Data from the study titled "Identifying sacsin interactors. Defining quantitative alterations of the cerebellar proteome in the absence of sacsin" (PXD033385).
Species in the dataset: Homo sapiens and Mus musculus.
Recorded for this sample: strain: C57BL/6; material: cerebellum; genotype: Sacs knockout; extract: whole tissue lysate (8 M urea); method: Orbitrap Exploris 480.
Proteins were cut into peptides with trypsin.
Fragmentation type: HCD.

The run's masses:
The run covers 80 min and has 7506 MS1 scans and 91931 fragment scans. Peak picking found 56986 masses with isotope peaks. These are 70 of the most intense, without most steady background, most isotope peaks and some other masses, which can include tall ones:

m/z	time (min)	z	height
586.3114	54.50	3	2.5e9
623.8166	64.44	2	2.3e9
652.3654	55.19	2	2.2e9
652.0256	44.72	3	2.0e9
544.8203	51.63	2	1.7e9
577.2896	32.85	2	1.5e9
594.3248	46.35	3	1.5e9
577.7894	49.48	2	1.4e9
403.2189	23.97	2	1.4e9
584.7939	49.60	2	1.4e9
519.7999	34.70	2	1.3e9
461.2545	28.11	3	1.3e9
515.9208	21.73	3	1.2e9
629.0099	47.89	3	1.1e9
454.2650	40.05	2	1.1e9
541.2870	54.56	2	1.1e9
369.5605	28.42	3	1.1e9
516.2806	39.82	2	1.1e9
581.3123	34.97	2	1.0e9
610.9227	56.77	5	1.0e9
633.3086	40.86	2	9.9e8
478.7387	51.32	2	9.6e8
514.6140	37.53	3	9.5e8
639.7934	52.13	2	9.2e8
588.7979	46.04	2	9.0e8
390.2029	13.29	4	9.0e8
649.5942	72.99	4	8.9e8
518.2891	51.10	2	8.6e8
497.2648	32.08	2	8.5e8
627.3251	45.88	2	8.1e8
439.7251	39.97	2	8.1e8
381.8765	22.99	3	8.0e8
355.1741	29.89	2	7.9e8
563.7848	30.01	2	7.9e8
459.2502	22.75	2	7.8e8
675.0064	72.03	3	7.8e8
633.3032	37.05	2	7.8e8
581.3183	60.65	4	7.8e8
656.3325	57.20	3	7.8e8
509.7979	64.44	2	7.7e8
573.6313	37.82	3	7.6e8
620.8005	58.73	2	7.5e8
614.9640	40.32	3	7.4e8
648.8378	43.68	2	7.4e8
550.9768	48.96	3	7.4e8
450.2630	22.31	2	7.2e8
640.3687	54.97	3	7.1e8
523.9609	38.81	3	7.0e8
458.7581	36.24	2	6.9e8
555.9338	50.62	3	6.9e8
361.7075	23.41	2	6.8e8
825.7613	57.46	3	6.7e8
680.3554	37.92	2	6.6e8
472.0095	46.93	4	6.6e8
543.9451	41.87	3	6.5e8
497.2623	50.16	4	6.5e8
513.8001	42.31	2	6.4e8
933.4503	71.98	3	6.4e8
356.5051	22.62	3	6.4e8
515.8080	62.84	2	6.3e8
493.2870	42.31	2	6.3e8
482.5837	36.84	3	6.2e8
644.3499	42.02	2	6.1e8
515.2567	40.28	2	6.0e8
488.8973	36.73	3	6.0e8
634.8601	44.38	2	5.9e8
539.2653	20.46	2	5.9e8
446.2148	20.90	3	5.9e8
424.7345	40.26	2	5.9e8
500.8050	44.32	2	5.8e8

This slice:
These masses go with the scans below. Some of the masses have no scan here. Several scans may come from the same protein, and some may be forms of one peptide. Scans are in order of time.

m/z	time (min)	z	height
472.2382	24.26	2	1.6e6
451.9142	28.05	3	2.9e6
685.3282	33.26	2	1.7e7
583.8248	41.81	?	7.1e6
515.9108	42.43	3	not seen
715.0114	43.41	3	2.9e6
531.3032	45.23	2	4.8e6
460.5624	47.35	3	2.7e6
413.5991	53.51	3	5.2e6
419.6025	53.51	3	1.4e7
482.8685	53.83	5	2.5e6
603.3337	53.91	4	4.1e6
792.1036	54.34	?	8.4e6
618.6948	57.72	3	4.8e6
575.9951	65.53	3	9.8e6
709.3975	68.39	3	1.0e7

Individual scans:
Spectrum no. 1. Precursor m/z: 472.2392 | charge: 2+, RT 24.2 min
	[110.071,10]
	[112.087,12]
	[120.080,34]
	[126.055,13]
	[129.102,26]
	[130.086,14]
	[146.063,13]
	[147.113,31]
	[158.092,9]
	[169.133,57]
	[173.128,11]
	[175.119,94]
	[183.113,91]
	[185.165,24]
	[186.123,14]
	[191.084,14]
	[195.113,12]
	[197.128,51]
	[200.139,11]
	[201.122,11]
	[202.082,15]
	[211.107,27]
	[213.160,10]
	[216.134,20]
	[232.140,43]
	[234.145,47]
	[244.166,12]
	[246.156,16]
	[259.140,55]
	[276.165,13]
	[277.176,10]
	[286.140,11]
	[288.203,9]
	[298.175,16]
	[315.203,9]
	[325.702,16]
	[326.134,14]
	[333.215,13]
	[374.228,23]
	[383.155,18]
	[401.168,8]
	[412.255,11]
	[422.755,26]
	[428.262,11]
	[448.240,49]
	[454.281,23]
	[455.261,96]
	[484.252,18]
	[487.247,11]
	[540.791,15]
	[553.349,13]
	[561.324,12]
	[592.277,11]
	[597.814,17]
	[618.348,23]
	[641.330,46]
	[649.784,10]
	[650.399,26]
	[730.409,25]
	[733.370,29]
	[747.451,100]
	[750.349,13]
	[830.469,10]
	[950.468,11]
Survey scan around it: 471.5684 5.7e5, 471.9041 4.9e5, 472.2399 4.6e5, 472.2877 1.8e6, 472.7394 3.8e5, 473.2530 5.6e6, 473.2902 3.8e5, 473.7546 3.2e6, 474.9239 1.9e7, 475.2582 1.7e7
Explained peaks:
  147.11 y1 +K
  234.15 y2 +S
  333.22 y3 +V
  448.24 y4 +D
  561.32 y5 +L
  618.35 y6 +G
  733.37 y7 +D
  211.11 b2 +(-18.01)-EV
  326.13 b3 +D
  383.16 b4 +G
  129.10 y1-H2O
  130.09 y1-NH3
  216.13 y2-H2O
  315.20 y3-H2O
  183.11 a2
  286.14 internal DGL
  401.17 internal DGLD
Peptide: (-18.01)-EVDGLDVSK (confidence 0.75); else other (confidence 0.25)

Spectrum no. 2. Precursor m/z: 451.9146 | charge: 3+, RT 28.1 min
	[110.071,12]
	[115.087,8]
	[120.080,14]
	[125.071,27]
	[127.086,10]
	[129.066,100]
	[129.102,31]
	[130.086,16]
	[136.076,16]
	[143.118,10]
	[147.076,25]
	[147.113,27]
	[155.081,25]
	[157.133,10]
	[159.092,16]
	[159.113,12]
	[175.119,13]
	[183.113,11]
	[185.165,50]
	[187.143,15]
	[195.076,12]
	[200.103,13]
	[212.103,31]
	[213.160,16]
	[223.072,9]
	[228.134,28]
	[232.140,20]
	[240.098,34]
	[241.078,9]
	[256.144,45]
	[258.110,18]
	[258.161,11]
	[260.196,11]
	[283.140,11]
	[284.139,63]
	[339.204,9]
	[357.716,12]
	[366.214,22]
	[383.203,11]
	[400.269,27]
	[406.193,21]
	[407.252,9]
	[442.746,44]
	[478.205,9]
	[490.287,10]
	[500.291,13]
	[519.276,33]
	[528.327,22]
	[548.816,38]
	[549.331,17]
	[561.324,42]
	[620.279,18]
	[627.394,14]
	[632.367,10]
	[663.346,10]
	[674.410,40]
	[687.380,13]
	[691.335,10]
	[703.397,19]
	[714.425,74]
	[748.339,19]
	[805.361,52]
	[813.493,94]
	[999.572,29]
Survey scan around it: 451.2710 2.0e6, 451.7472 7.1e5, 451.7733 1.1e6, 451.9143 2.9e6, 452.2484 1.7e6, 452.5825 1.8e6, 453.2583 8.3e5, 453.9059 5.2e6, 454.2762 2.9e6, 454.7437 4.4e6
Explained peaks:
  147.11 y1 +K
  400.27 y3 +PR
  528.33 y4 +Q
  627.39 y5 +V
  714.43 y6 +S
  357.72 y6²⁺
  813.49 y7 +V
  407.25 y7²⁺
  999.57 y8 +W
  500.29 y8²⁺
  548.82 y9²⁺ +P
  366.21 y9³⁺
  258.11 b2 +EQ
  129.10 y1-H2O
  130.09 y1-NH3
  240.10 b2-H2O
  159.09 Imm-W
Peptide: EQPWVSVQPRK (confidence 0.99)

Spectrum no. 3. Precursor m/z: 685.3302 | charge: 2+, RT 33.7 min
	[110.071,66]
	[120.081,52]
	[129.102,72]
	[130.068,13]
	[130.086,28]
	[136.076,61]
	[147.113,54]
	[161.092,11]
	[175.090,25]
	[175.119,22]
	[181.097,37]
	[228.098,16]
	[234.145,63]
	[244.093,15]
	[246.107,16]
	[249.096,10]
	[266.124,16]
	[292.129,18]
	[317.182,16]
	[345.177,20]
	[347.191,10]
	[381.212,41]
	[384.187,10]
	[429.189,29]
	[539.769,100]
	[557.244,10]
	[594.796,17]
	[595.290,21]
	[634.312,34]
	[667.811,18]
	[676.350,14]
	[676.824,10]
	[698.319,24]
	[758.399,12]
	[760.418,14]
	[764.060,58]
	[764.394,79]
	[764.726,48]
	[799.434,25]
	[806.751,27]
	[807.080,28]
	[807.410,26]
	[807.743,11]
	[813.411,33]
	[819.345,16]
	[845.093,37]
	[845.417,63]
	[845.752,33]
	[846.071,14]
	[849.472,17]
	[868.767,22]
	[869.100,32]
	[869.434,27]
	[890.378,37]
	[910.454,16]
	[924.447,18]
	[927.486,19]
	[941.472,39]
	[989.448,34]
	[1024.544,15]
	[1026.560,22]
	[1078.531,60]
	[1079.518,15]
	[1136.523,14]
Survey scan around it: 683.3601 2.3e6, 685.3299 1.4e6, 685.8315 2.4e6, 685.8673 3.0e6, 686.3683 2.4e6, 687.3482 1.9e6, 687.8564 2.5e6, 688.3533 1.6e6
Explained peaks:
  147.11 y1 +K
  234.15 y2 +S
  381.21 y3 +F
  813.41 y7
  941.47 y8 +Q
  1078.53 y9 +H
  539.77 y9²⁺
  292.13 b2 +YQ
  429.19 b3 +H
  557.24 b4 +Q
  819.35 b6 +DF
  890.38 b7 +A
  989.45 b8 +V
  1136.52 b9 +F
  129.10 y1-H2O
  130.09 y1-NH3
  924.45 y8-NH3
  594.80 y10-H2O²⁺
  595.29 y10-NH3²⁺
  244.09 internal QD
  266.12 internal QH
  110.07 Imm-H
  120.08 Imm-F
  136.08 Imm-Y
Peptide: YQHQDFAVFSK (confidence 0.99)

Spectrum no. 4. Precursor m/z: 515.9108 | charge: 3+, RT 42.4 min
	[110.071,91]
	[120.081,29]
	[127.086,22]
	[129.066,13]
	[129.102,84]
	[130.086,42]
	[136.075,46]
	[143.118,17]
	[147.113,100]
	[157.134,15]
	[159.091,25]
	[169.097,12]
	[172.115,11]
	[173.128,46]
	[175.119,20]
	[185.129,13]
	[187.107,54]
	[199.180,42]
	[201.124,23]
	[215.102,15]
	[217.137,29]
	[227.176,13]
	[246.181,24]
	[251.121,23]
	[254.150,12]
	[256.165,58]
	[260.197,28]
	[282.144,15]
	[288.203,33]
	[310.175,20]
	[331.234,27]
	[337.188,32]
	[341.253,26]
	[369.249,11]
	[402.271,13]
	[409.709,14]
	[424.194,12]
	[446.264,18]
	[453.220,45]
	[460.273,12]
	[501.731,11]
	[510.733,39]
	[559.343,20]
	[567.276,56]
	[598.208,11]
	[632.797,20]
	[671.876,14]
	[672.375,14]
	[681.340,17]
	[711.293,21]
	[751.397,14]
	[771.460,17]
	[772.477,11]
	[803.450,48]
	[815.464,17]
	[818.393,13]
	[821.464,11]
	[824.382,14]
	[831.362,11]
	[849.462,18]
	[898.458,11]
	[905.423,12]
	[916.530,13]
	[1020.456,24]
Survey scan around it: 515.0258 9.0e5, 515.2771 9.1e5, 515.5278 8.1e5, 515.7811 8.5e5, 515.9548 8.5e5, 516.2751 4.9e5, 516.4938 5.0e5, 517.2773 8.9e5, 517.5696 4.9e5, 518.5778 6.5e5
Explained peaks:
  147.11 y1 +K
  310.18 y2 +Y
  681.34 y5 +EEL
  818.39 y6 +H
  409.71 y6²⁺
  905.42 y7 +S
  453.22 y7²⁺
  1020.46 y8 +D
  510.73 y8²⁺
  567.28 y9²⁺ +L
  632.80 y10²⁺ +M
  282.14 b3 +(-18.01)-EGL
  129.10 y1-H2O
  130.09 y1-NH3
  501.73 y8-H2O²⁺
  424.19 b8-H2O²⁺
  254.15 a3
  110.07 Imm-H
  136.08 Imm-Y
Peptide: (-18.01)-EGLMLDSHEELYK (confidence 0.75); else other (confidence 0.25)

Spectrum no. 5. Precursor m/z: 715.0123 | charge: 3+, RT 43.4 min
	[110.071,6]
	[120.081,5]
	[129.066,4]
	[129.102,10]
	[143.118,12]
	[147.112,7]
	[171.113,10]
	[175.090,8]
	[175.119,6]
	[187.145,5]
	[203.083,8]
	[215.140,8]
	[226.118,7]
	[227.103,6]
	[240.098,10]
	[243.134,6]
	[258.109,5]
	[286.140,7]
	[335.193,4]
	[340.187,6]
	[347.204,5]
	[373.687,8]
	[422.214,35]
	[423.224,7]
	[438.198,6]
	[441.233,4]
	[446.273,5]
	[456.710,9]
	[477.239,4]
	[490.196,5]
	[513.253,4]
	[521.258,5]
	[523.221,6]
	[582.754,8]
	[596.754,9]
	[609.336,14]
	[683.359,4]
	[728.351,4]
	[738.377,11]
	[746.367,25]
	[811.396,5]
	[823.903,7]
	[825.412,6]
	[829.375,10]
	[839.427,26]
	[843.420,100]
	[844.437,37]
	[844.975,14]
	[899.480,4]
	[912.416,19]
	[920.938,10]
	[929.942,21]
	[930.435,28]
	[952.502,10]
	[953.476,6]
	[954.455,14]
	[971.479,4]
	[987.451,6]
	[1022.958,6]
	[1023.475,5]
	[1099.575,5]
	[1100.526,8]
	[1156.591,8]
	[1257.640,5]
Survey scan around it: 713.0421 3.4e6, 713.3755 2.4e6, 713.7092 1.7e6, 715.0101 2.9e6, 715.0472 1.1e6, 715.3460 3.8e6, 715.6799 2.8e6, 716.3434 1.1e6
Explained peaks:
  147.11 y1 +K
  335.19 y3 +ST
  521.26 y5 +DA
  746.37 y7 +PQ
  373.69 y7²⁺
  843.42 y8 +P
  422.21 y8²⁺
  971.48 y9 +Q
  1100.53 y10 +E
  203.08 b2 +MA
  490.20 b5 +GET
  829.38 b8 +PEL
  129.10 y1-H2O
  728.35 y7-H2O
  825.41 y8-H2O
  953.48 y9-H2O
  954.46 y9-NH3
  477.24 y9-H2O²⁺
  912.42 b9-H2O
  175.09 a2
  129.07 internal AG
  187.15 internal LT-CO
  215.14 internal LT
  226.12 internal QP
  227.10 internal PE
  240.10 internal EQ-H2O
  243.13 internal EL
  258.11 internal EQ
  340.19 internal PEL
  438.20 internal PPQD
  441.23 internal TPEL
  683.36 internal PELTLE
Peptide: MAGETPELTLEQPPQDASTK (confidence 0.99)
Probably co-isolated: VADPDHDHTGFLTEYVATR/3 at m/z 715.34, with b2 171.11, y1 175.12, b3 286.14, y3 347.20, y4 446.27, y5 609.34, y6 738.38, y7 839.43, y9 1099.58, y11 1257.64

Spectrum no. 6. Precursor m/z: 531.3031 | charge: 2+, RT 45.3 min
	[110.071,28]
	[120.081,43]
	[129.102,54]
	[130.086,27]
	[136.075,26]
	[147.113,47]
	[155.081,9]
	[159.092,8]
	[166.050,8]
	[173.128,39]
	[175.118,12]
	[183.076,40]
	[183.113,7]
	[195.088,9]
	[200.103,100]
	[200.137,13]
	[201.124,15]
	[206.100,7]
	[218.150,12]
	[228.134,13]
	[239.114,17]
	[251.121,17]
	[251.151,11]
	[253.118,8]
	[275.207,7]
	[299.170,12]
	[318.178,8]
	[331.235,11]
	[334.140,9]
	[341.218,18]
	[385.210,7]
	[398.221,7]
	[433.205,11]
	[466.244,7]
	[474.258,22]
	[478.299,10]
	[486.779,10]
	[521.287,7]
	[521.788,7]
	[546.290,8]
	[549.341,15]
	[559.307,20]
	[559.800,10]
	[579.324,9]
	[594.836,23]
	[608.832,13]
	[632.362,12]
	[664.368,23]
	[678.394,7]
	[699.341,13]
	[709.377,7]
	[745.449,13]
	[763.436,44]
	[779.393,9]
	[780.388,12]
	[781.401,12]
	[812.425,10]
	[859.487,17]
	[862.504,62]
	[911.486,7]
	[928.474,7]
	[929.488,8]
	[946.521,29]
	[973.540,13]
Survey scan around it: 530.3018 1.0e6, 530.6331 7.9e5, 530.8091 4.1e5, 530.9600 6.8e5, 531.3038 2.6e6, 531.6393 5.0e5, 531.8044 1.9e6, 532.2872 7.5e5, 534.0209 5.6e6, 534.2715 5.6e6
Explained peaks:
  147.11 y1 +K
  218.15 y2 +A
  331.24 y3 +L
  478.30 y4 +F
  549.34 y5 +A
  664.37 y6 +D
  763.44 y7 +V
  862.50 y8 +V
  200.10 b2 +AQ
  299.17 b3 +V
  129.10 y1-H2O
  130.09 y1-NH3
  201.12 y2-NH3
  973.54 y9-NH3
  486.78 y9-H2O²⁺
  183.08 b2-NH3
  228.13 internal QV
  334.14 internal DAF
  385.21 internal VVDA
  120.08 Imm-F
Peptide: AQVVDAFLAK (confidence 0.99)

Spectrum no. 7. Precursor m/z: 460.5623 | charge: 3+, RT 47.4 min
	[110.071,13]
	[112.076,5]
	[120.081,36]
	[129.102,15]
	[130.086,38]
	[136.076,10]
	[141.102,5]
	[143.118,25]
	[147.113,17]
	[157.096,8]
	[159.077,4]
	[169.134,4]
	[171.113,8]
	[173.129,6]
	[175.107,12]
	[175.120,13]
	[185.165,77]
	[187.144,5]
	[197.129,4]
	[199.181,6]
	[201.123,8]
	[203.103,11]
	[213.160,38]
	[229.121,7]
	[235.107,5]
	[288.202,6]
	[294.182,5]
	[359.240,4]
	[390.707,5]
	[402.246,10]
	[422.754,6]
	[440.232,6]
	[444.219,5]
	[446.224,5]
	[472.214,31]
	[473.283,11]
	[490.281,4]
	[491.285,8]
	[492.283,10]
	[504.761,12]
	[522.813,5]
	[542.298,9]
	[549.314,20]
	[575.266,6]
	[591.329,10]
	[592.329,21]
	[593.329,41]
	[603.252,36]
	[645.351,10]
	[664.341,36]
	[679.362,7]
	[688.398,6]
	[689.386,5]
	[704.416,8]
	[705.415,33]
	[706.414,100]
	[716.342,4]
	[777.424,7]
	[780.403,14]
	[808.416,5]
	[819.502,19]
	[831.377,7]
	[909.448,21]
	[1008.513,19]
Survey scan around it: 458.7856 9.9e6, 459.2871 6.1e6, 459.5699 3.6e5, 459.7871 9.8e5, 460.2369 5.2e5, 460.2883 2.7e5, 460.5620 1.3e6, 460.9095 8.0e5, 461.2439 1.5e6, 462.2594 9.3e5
Explained peaks:
  175.12 y1 +R
  288.20 y2 +I
  402.25 y3 +N
  549.31 y4 +F
  664.34 y5 +D
  777.42 y6 +I
  472.21 b4
  603.25 b5 +M
  716.34 b6 +I
  446.22 y7-NH3²⁺
  444.22 a4
  120.08 Imm-F
Peptide: DRAEMIDFNIR (confidence 0.99)

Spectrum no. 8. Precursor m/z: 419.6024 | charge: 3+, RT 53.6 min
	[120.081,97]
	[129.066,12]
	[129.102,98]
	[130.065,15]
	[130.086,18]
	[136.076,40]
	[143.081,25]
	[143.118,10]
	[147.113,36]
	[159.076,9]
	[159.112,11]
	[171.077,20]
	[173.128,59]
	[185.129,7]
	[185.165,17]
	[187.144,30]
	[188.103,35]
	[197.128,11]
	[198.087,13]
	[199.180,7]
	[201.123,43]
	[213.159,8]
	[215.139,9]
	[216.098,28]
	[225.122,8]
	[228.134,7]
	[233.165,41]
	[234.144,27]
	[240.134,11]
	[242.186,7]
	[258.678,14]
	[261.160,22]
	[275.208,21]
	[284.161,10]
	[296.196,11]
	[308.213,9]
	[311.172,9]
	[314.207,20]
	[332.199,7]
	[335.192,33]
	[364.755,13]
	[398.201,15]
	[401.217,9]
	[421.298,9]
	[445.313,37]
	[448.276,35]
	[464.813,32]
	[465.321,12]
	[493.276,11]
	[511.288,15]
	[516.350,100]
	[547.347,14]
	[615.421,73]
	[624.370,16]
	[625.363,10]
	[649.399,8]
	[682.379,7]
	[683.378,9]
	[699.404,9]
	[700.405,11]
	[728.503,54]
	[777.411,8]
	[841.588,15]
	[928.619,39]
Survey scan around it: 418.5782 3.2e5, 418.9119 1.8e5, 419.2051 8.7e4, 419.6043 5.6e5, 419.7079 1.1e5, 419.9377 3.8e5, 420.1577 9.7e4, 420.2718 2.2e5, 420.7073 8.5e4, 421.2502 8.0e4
Explained peaks:
  147.11 y1 +K
  275.21 y2 +K
  445.31 y4 +GL
  516.35 y5 +A
  258.68 y5²⁺
  615.42 y6 +V
  308.21 y6²⁺
  728.50 y7 +L
  364.76 y7²⁺
  841.59 y8 +L
  421.30 y8²⁺
  928.62 y9 +S
  464.81 y9²⁺
  216.10 b2 +NT
  129.10 y1-H2O
  130.09 y1-NH3
  198.09 b2-H2O
  311.17 b3-H2O
  398.20 b4-H2O
  511.29 b5-H2O
  624.37 b6-H2O
  188.10 a2
  129.07 internal AG
  173.13 internal IS-CO
  185.17 internal LV-CO
  187.14 internal TI-CO
  197.13 internal TI-H2O
  201.12 internal IS
  213.16 internal LV
  215.14 internal TI
  228.13 internal VAG
  242.19 internal LK
  296.20 internal ISL-H2O
  314.21 internal ISL
Peptide: NTISLLVAGLKK (confidence 0.99)
Probably co-isolated: FLASVSTVLTSK/3 at m/z 418.24, with y2 234.14, b2 261.16, b3 332.20, y3 335.19, y4 448.28, y5 547.35

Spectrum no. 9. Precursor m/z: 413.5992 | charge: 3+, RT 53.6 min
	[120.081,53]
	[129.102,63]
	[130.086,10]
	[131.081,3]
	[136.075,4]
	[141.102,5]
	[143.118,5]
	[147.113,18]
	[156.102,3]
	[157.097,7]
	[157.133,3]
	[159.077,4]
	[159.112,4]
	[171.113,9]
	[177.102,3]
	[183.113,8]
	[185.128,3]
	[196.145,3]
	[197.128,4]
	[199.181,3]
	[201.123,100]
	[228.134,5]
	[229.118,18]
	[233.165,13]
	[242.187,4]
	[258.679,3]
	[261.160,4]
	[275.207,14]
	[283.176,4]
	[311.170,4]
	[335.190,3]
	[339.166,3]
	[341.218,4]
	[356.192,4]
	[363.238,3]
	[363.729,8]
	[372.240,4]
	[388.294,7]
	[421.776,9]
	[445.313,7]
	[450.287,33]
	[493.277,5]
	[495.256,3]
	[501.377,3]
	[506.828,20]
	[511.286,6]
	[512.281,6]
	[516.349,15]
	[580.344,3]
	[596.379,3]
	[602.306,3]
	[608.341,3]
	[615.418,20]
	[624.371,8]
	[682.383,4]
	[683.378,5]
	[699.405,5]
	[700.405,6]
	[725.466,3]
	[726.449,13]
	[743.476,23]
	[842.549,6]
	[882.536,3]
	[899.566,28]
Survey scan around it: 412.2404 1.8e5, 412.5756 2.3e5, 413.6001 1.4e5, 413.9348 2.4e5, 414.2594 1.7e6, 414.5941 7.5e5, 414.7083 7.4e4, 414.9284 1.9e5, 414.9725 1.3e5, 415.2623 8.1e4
Against scan 8, the neutral mass is about 18.01 Da lighter. Recurring here: scan 8's y1, y2, y4, y5, y5²⁺ and y6.
Explained peaks:
  147.11 y1 +K
  275.21 y2 +K
  388.29 y3 +L
  445.31 y4 +G
  516.35 y5 +A
  258.68 y5²⁺
  615.42 y6 +V
  311.17 b3 +NT(-18.01)I
  511.29 b5 +SL
  624.37 b6 +L
  129.10 y1-H2O
  130.09 y1-NH3
  493.28 b5-H2O
  283.18 a3
  596.38 a6
Peptide: NT(-18.01)ISLLVAGLKK (confidence 0.50); else NTIS(-18.01)LLVAGLKK (confidence 0.35); else other (confidence 0.15)
Positional isomers that this scan does not fully resolve.

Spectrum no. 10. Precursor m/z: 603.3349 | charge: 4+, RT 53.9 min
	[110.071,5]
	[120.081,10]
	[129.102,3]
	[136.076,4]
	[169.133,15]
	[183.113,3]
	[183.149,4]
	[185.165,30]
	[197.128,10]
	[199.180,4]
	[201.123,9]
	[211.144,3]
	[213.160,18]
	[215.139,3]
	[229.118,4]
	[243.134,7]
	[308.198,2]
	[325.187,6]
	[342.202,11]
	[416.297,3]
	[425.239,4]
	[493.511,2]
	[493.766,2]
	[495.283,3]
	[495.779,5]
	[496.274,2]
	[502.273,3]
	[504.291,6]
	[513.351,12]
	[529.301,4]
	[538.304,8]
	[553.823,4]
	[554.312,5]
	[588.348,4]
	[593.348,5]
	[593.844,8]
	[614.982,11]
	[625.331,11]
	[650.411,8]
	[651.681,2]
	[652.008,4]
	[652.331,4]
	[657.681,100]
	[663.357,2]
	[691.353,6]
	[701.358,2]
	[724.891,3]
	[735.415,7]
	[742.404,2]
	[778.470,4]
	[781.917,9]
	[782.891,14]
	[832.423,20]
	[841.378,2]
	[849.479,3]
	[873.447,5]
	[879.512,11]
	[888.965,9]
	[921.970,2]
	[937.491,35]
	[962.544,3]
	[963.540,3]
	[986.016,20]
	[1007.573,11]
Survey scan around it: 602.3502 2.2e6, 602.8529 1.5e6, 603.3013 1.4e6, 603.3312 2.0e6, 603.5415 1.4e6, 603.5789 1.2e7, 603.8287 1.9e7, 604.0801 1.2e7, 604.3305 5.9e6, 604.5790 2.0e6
Explained peaks:
  416.30 y3 +LRK
  588.35 y5 +GD
  735.42 y6 +F
  963.54 y8 +DI
  724.89 y13²⁺
  849.48 b9
  425.24 b9²⁺
  962.54 b10 +L
  781.92 b16²⁺
  129.10 y1-H2O
  120.08 b2-NH3²⁺
  593.35 b7-H2O
  110.07 Imm-H
Peptide: VRAGAVGTHLPTSSLDIFGDLRK (confidence 0.90)

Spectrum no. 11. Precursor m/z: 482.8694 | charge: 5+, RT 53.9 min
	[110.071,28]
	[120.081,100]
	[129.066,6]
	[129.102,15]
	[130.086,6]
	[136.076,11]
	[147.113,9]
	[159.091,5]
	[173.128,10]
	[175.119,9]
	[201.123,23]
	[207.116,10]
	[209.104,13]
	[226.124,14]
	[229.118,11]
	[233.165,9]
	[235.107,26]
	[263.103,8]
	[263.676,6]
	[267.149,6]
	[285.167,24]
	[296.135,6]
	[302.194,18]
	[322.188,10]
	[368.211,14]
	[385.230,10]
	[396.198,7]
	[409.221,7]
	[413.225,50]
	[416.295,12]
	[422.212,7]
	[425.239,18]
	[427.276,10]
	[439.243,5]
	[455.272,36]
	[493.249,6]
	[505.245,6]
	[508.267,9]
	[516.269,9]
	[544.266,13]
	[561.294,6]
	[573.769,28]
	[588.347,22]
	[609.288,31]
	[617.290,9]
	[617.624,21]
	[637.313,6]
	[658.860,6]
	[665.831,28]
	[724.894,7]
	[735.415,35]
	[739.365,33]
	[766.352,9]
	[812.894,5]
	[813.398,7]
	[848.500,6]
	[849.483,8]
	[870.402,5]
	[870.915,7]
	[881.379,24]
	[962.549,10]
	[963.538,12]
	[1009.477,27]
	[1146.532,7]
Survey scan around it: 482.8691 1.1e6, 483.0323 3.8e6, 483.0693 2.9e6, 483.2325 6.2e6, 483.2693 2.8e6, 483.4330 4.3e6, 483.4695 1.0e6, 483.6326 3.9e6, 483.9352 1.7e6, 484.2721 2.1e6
Same neutral mass as scan 10, at another charge and at about the same time. Recurring here: that scan's b9²⁺, b10, y3, y5, y6, y8 and y13²⁺.
Explained peaks:
  147.11 y1 +K
  416.30 y3 +LR
  588.35 y5 +GD
  735.42 y6 +F
  368.21 y6²⁺
  848.50 y7 +I
  963.54 y8 +D
  724.89 y13²⁺
  455.27 b5
  425.24 b9²⁺
  962.55 b10 +L
  129.10 y1-H2O
  130.09 y1-NH3
  120.08 b2-NH3²⁺
  658.86 b14-H2O²⁺
  427.28 a5
  296.14 internal GTH
  409.22 internal GTHL
  110.07 Imm-H
Peptide: VRAGAVGTHLPTSSLDIFGDLRK (confidence 0.90)
Probably co-isolated: RQQMQDFFLAHKDEEWFR/5 at m/z 483.03, with y1 175.12, b2 285.17, y2 322.19, b3 413.23, y3 508.27, b4 544.27, y4 637.31, y5 766.35, y6 881.38, y7 1009.48, y8 1146.53

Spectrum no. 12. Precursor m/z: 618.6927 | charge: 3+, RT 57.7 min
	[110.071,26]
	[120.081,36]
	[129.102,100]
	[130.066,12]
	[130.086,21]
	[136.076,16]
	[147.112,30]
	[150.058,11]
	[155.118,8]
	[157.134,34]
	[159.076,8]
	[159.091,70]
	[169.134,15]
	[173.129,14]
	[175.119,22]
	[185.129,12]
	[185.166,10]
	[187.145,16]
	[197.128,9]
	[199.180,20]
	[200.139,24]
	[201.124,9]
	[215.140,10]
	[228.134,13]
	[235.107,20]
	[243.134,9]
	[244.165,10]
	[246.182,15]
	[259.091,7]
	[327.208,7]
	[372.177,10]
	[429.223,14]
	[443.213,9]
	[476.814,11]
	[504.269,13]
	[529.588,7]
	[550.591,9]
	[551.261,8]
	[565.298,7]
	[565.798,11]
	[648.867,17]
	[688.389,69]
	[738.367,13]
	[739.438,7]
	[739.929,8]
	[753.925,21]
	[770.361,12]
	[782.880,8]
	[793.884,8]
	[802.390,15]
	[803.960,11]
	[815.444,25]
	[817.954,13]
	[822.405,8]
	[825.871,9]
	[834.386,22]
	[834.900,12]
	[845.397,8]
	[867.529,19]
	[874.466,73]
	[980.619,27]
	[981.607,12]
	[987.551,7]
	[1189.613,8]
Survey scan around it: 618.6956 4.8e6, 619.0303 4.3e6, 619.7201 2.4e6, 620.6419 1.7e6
Explained peaks:
  147.11 y1 +K
  246.18 y2 +V
  504.27 y4 +EE
  688.39 y6 +AL
  874.47 y7 +W
  987.55 y8 +L
  1189.61 y10 +DS
  867.53 b8
  980.62 b9 +L
  129.10 y1-H2O
  130.09 y1-NH3
  429.22 y7-NH3²⁺
  372.18 internal LEE
  443.21 internal ALEE
  159.09 Imm-W
Peptide: KIKPVVDSLWALEEVK (confidence 0.90)

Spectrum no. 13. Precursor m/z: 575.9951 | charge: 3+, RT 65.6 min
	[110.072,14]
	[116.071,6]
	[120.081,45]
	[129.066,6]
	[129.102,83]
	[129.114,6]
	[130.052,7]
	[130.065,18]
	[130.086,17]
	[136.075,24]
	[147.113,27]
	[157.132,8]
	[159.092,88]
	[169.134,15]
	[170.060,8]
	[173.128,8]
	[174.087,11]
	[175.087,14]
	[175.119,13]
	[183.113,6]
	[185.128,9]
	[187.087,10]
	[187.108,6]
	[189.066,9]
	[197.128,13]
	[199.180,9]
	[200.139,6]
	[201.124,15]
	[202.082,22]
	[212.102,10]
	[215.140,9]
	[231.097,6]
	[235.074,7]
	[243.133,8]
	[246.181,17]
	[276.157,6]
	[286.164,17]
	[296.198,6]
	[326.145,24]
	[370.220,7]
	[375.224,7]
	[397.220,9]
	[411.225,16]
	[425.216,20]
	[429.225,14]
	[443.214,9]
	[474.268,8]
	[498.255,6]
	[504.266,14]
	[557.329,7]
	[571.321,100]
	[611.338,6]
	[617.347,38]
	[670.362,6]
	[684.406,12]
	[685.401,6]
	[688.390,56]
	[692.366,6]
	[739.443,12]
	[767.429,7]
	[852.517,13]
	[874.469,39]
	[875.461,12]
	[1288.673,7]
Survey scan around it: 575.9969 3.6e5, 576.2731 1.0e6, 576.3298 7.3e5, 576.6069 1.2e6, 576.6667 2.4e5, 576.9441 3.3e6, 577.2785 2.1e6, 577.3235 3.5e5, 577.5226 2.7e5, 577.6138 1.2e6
Relative to scan 12, this peptide measures about 128.09 Da lighter. Recurring here: scan 12's y1, y2, y4, y6 and y7. Moved by the same mass: scan 12's b9 to 852.52 (b8 here).
Explained peaks:
  147.11 y1 +K
  246.18 y2 +V
  375.22 y3 +E
  504.27 y4 +E
  617.35 y5 +L
  688.39 y6 +A
  874.47 y7 +W
  1288.67 y11
  370.22 b7²⁺
  852.52 b8 +L
  129.10 y1-H2O
  130.09 y1-NH3
  429.23 y7-NH3²⁺
  296.20 internal PVV
  411.23 internal PVVD
  443.21 internal ALEE
  498.26 internal PVVDS
  611.34 internal PVVDSL
  159.09 Imm-W
Peptide: IKPVVDSLWALEEVK (confidence 0.99)

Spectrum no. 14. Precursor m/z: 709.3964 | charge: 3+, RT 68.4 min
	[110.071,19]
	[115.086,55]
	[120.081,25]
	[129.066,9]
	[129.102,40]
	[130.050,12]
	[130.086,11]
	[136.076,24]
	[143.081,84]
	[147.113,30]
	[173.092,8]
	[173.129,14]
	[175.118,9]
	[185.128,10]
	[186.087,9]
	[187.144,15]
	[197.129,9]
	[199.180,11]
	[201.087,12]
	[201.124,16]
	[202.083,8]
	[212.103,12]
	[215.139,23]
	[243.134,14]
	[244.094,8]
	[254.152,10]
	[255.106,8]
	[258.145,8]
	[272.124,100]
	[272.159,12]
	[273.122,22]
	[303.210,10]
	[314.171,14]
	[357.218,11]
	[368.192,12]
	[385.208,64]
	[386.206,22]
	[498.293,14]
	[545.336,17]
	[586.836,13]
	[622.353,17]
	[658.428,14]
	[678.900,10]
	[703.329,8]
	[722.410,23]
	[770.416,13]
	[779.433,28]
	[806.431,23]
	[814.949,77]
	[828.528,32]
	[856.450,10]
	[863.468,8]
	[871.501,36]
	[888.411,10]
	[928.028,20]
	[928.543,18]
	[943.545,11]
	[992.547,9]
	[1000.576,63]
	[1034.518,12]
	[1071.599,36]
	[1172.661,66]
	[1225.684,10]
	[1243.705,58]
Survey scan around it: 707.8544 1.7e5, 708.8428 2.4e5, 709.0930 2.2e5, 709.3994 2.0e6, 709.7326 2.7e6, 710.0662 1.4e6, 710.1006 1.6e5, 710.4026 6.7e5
Explained peaks:
  147.11 y1 +K
  303.21 y2 +R
  545.34 y4 +EL
  658.43 y5 +I
  828.53 y7 +GL
  943.55 y8 +D
  1000.58 y9 +G
  1071.60 y10 +A
  1172.66 y11 +T
  586.84 y11²⁺
  1243.71 y12 +A
  622.35 y12²⁺
  678.90 y13²⁺ +L
  722.41 y14²⁺ +S
  779.43 y15²⁺ +N
  814.95 y16²⁺ +A
  871.50 y17²⁺ +I
  928.03 y18²⁺ +L
  992.55 y19²⁺ +E
  143.08 b2 +AA
  272.12 b3 +E
  385.21 b4 +L
  498.29 b5 +I
  770.42 b8 +ANS
  129.10 y1-H2O
  130.09 y1-NH3
  1225.68 y12-H2O
  806.43 y16-NH3²⁺
  115.09 a2
  129.07 internal AG
  173.09 internal AT
  173.13 internal SL-CO
  185.13 internal IA
  186.09 internal AN
  201.09 internal AE
  201.12 internal SL
  202.08 internal NS
  215.14 internal EL-CO
  243.13 internal EL
  244.09 internal AGD
  254.15 internal SLA-H2O
  272.16 internal SLA
  314.17 internal AEL
  386.21 internal IANS
Peptide: AAELIANSLATAGDGLIELRK (confidence 0.99)

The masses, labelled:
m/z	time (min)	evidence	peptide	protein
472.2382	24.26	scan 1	(-18.01)-EVDGLDVSK (uncertain)	Dync1h1, if the peptide is right
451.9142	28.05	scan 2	EQPWVSVQPRK	Dync1h1
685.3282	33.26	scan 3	YQHQDFAVFSK	Cryzl2
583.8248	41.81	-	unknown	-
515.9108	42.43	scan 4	(-18.01)-EGLMLDSHEELYK (uncertain)	Dync1h1, if the peptide is right
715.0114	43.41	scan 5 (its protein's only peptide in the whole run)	MAGETPELTLEQPPQDASTK	Predicted gene 45808 (A0A1B0GSH8) (rests on one peptide)
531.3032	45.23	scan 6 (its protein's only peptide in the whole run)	AQVVDAFLAK	Cog6 (rests on one peptide)
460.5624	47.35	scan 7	DRAEMIDFNIR	Jam2
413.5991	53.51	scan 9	NT(-18.01)ISLLVAGLKK (site uncertain)	Dync1h1
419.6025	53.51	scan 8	NTISLLVAGLKK	Dync1h1
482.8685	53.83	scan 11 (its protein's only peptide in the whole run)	VRAGAVGTHLPTSSLDIFGDLRK	Sec11c (rests on one peptide)
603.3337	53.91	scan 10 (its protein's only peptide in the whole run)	VRAGAVGTHLPTSSLDIFGDLRK	Sec11c (rests on one peptide)
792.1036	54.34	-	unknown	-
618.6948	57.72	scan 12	KIKPVVDSLWALEEVK	Vat1l
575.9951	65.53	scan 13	IKPVVDSLWALEEVK	Vat1l
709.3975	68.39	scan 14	AAELIANSLATAGDGLIELRK	Phb1

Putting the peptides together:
- Scans 2, 8 and 9: 2 peptides of Cytoplasmic dynein 1 heavy chain 1 (Dync1h1, Q9JHU4). These scans cover residues 797-808 and 1346-1356 of its 4644 residues. Scans 1 and 4 may belong here too.
- Scans 12 and 13: 2 peptides of Synaptic vesicle membrane protein VAT-1 homolog-like (Vat1l, Q80TB8). These scans cover residues 344-359 of its 417 residues.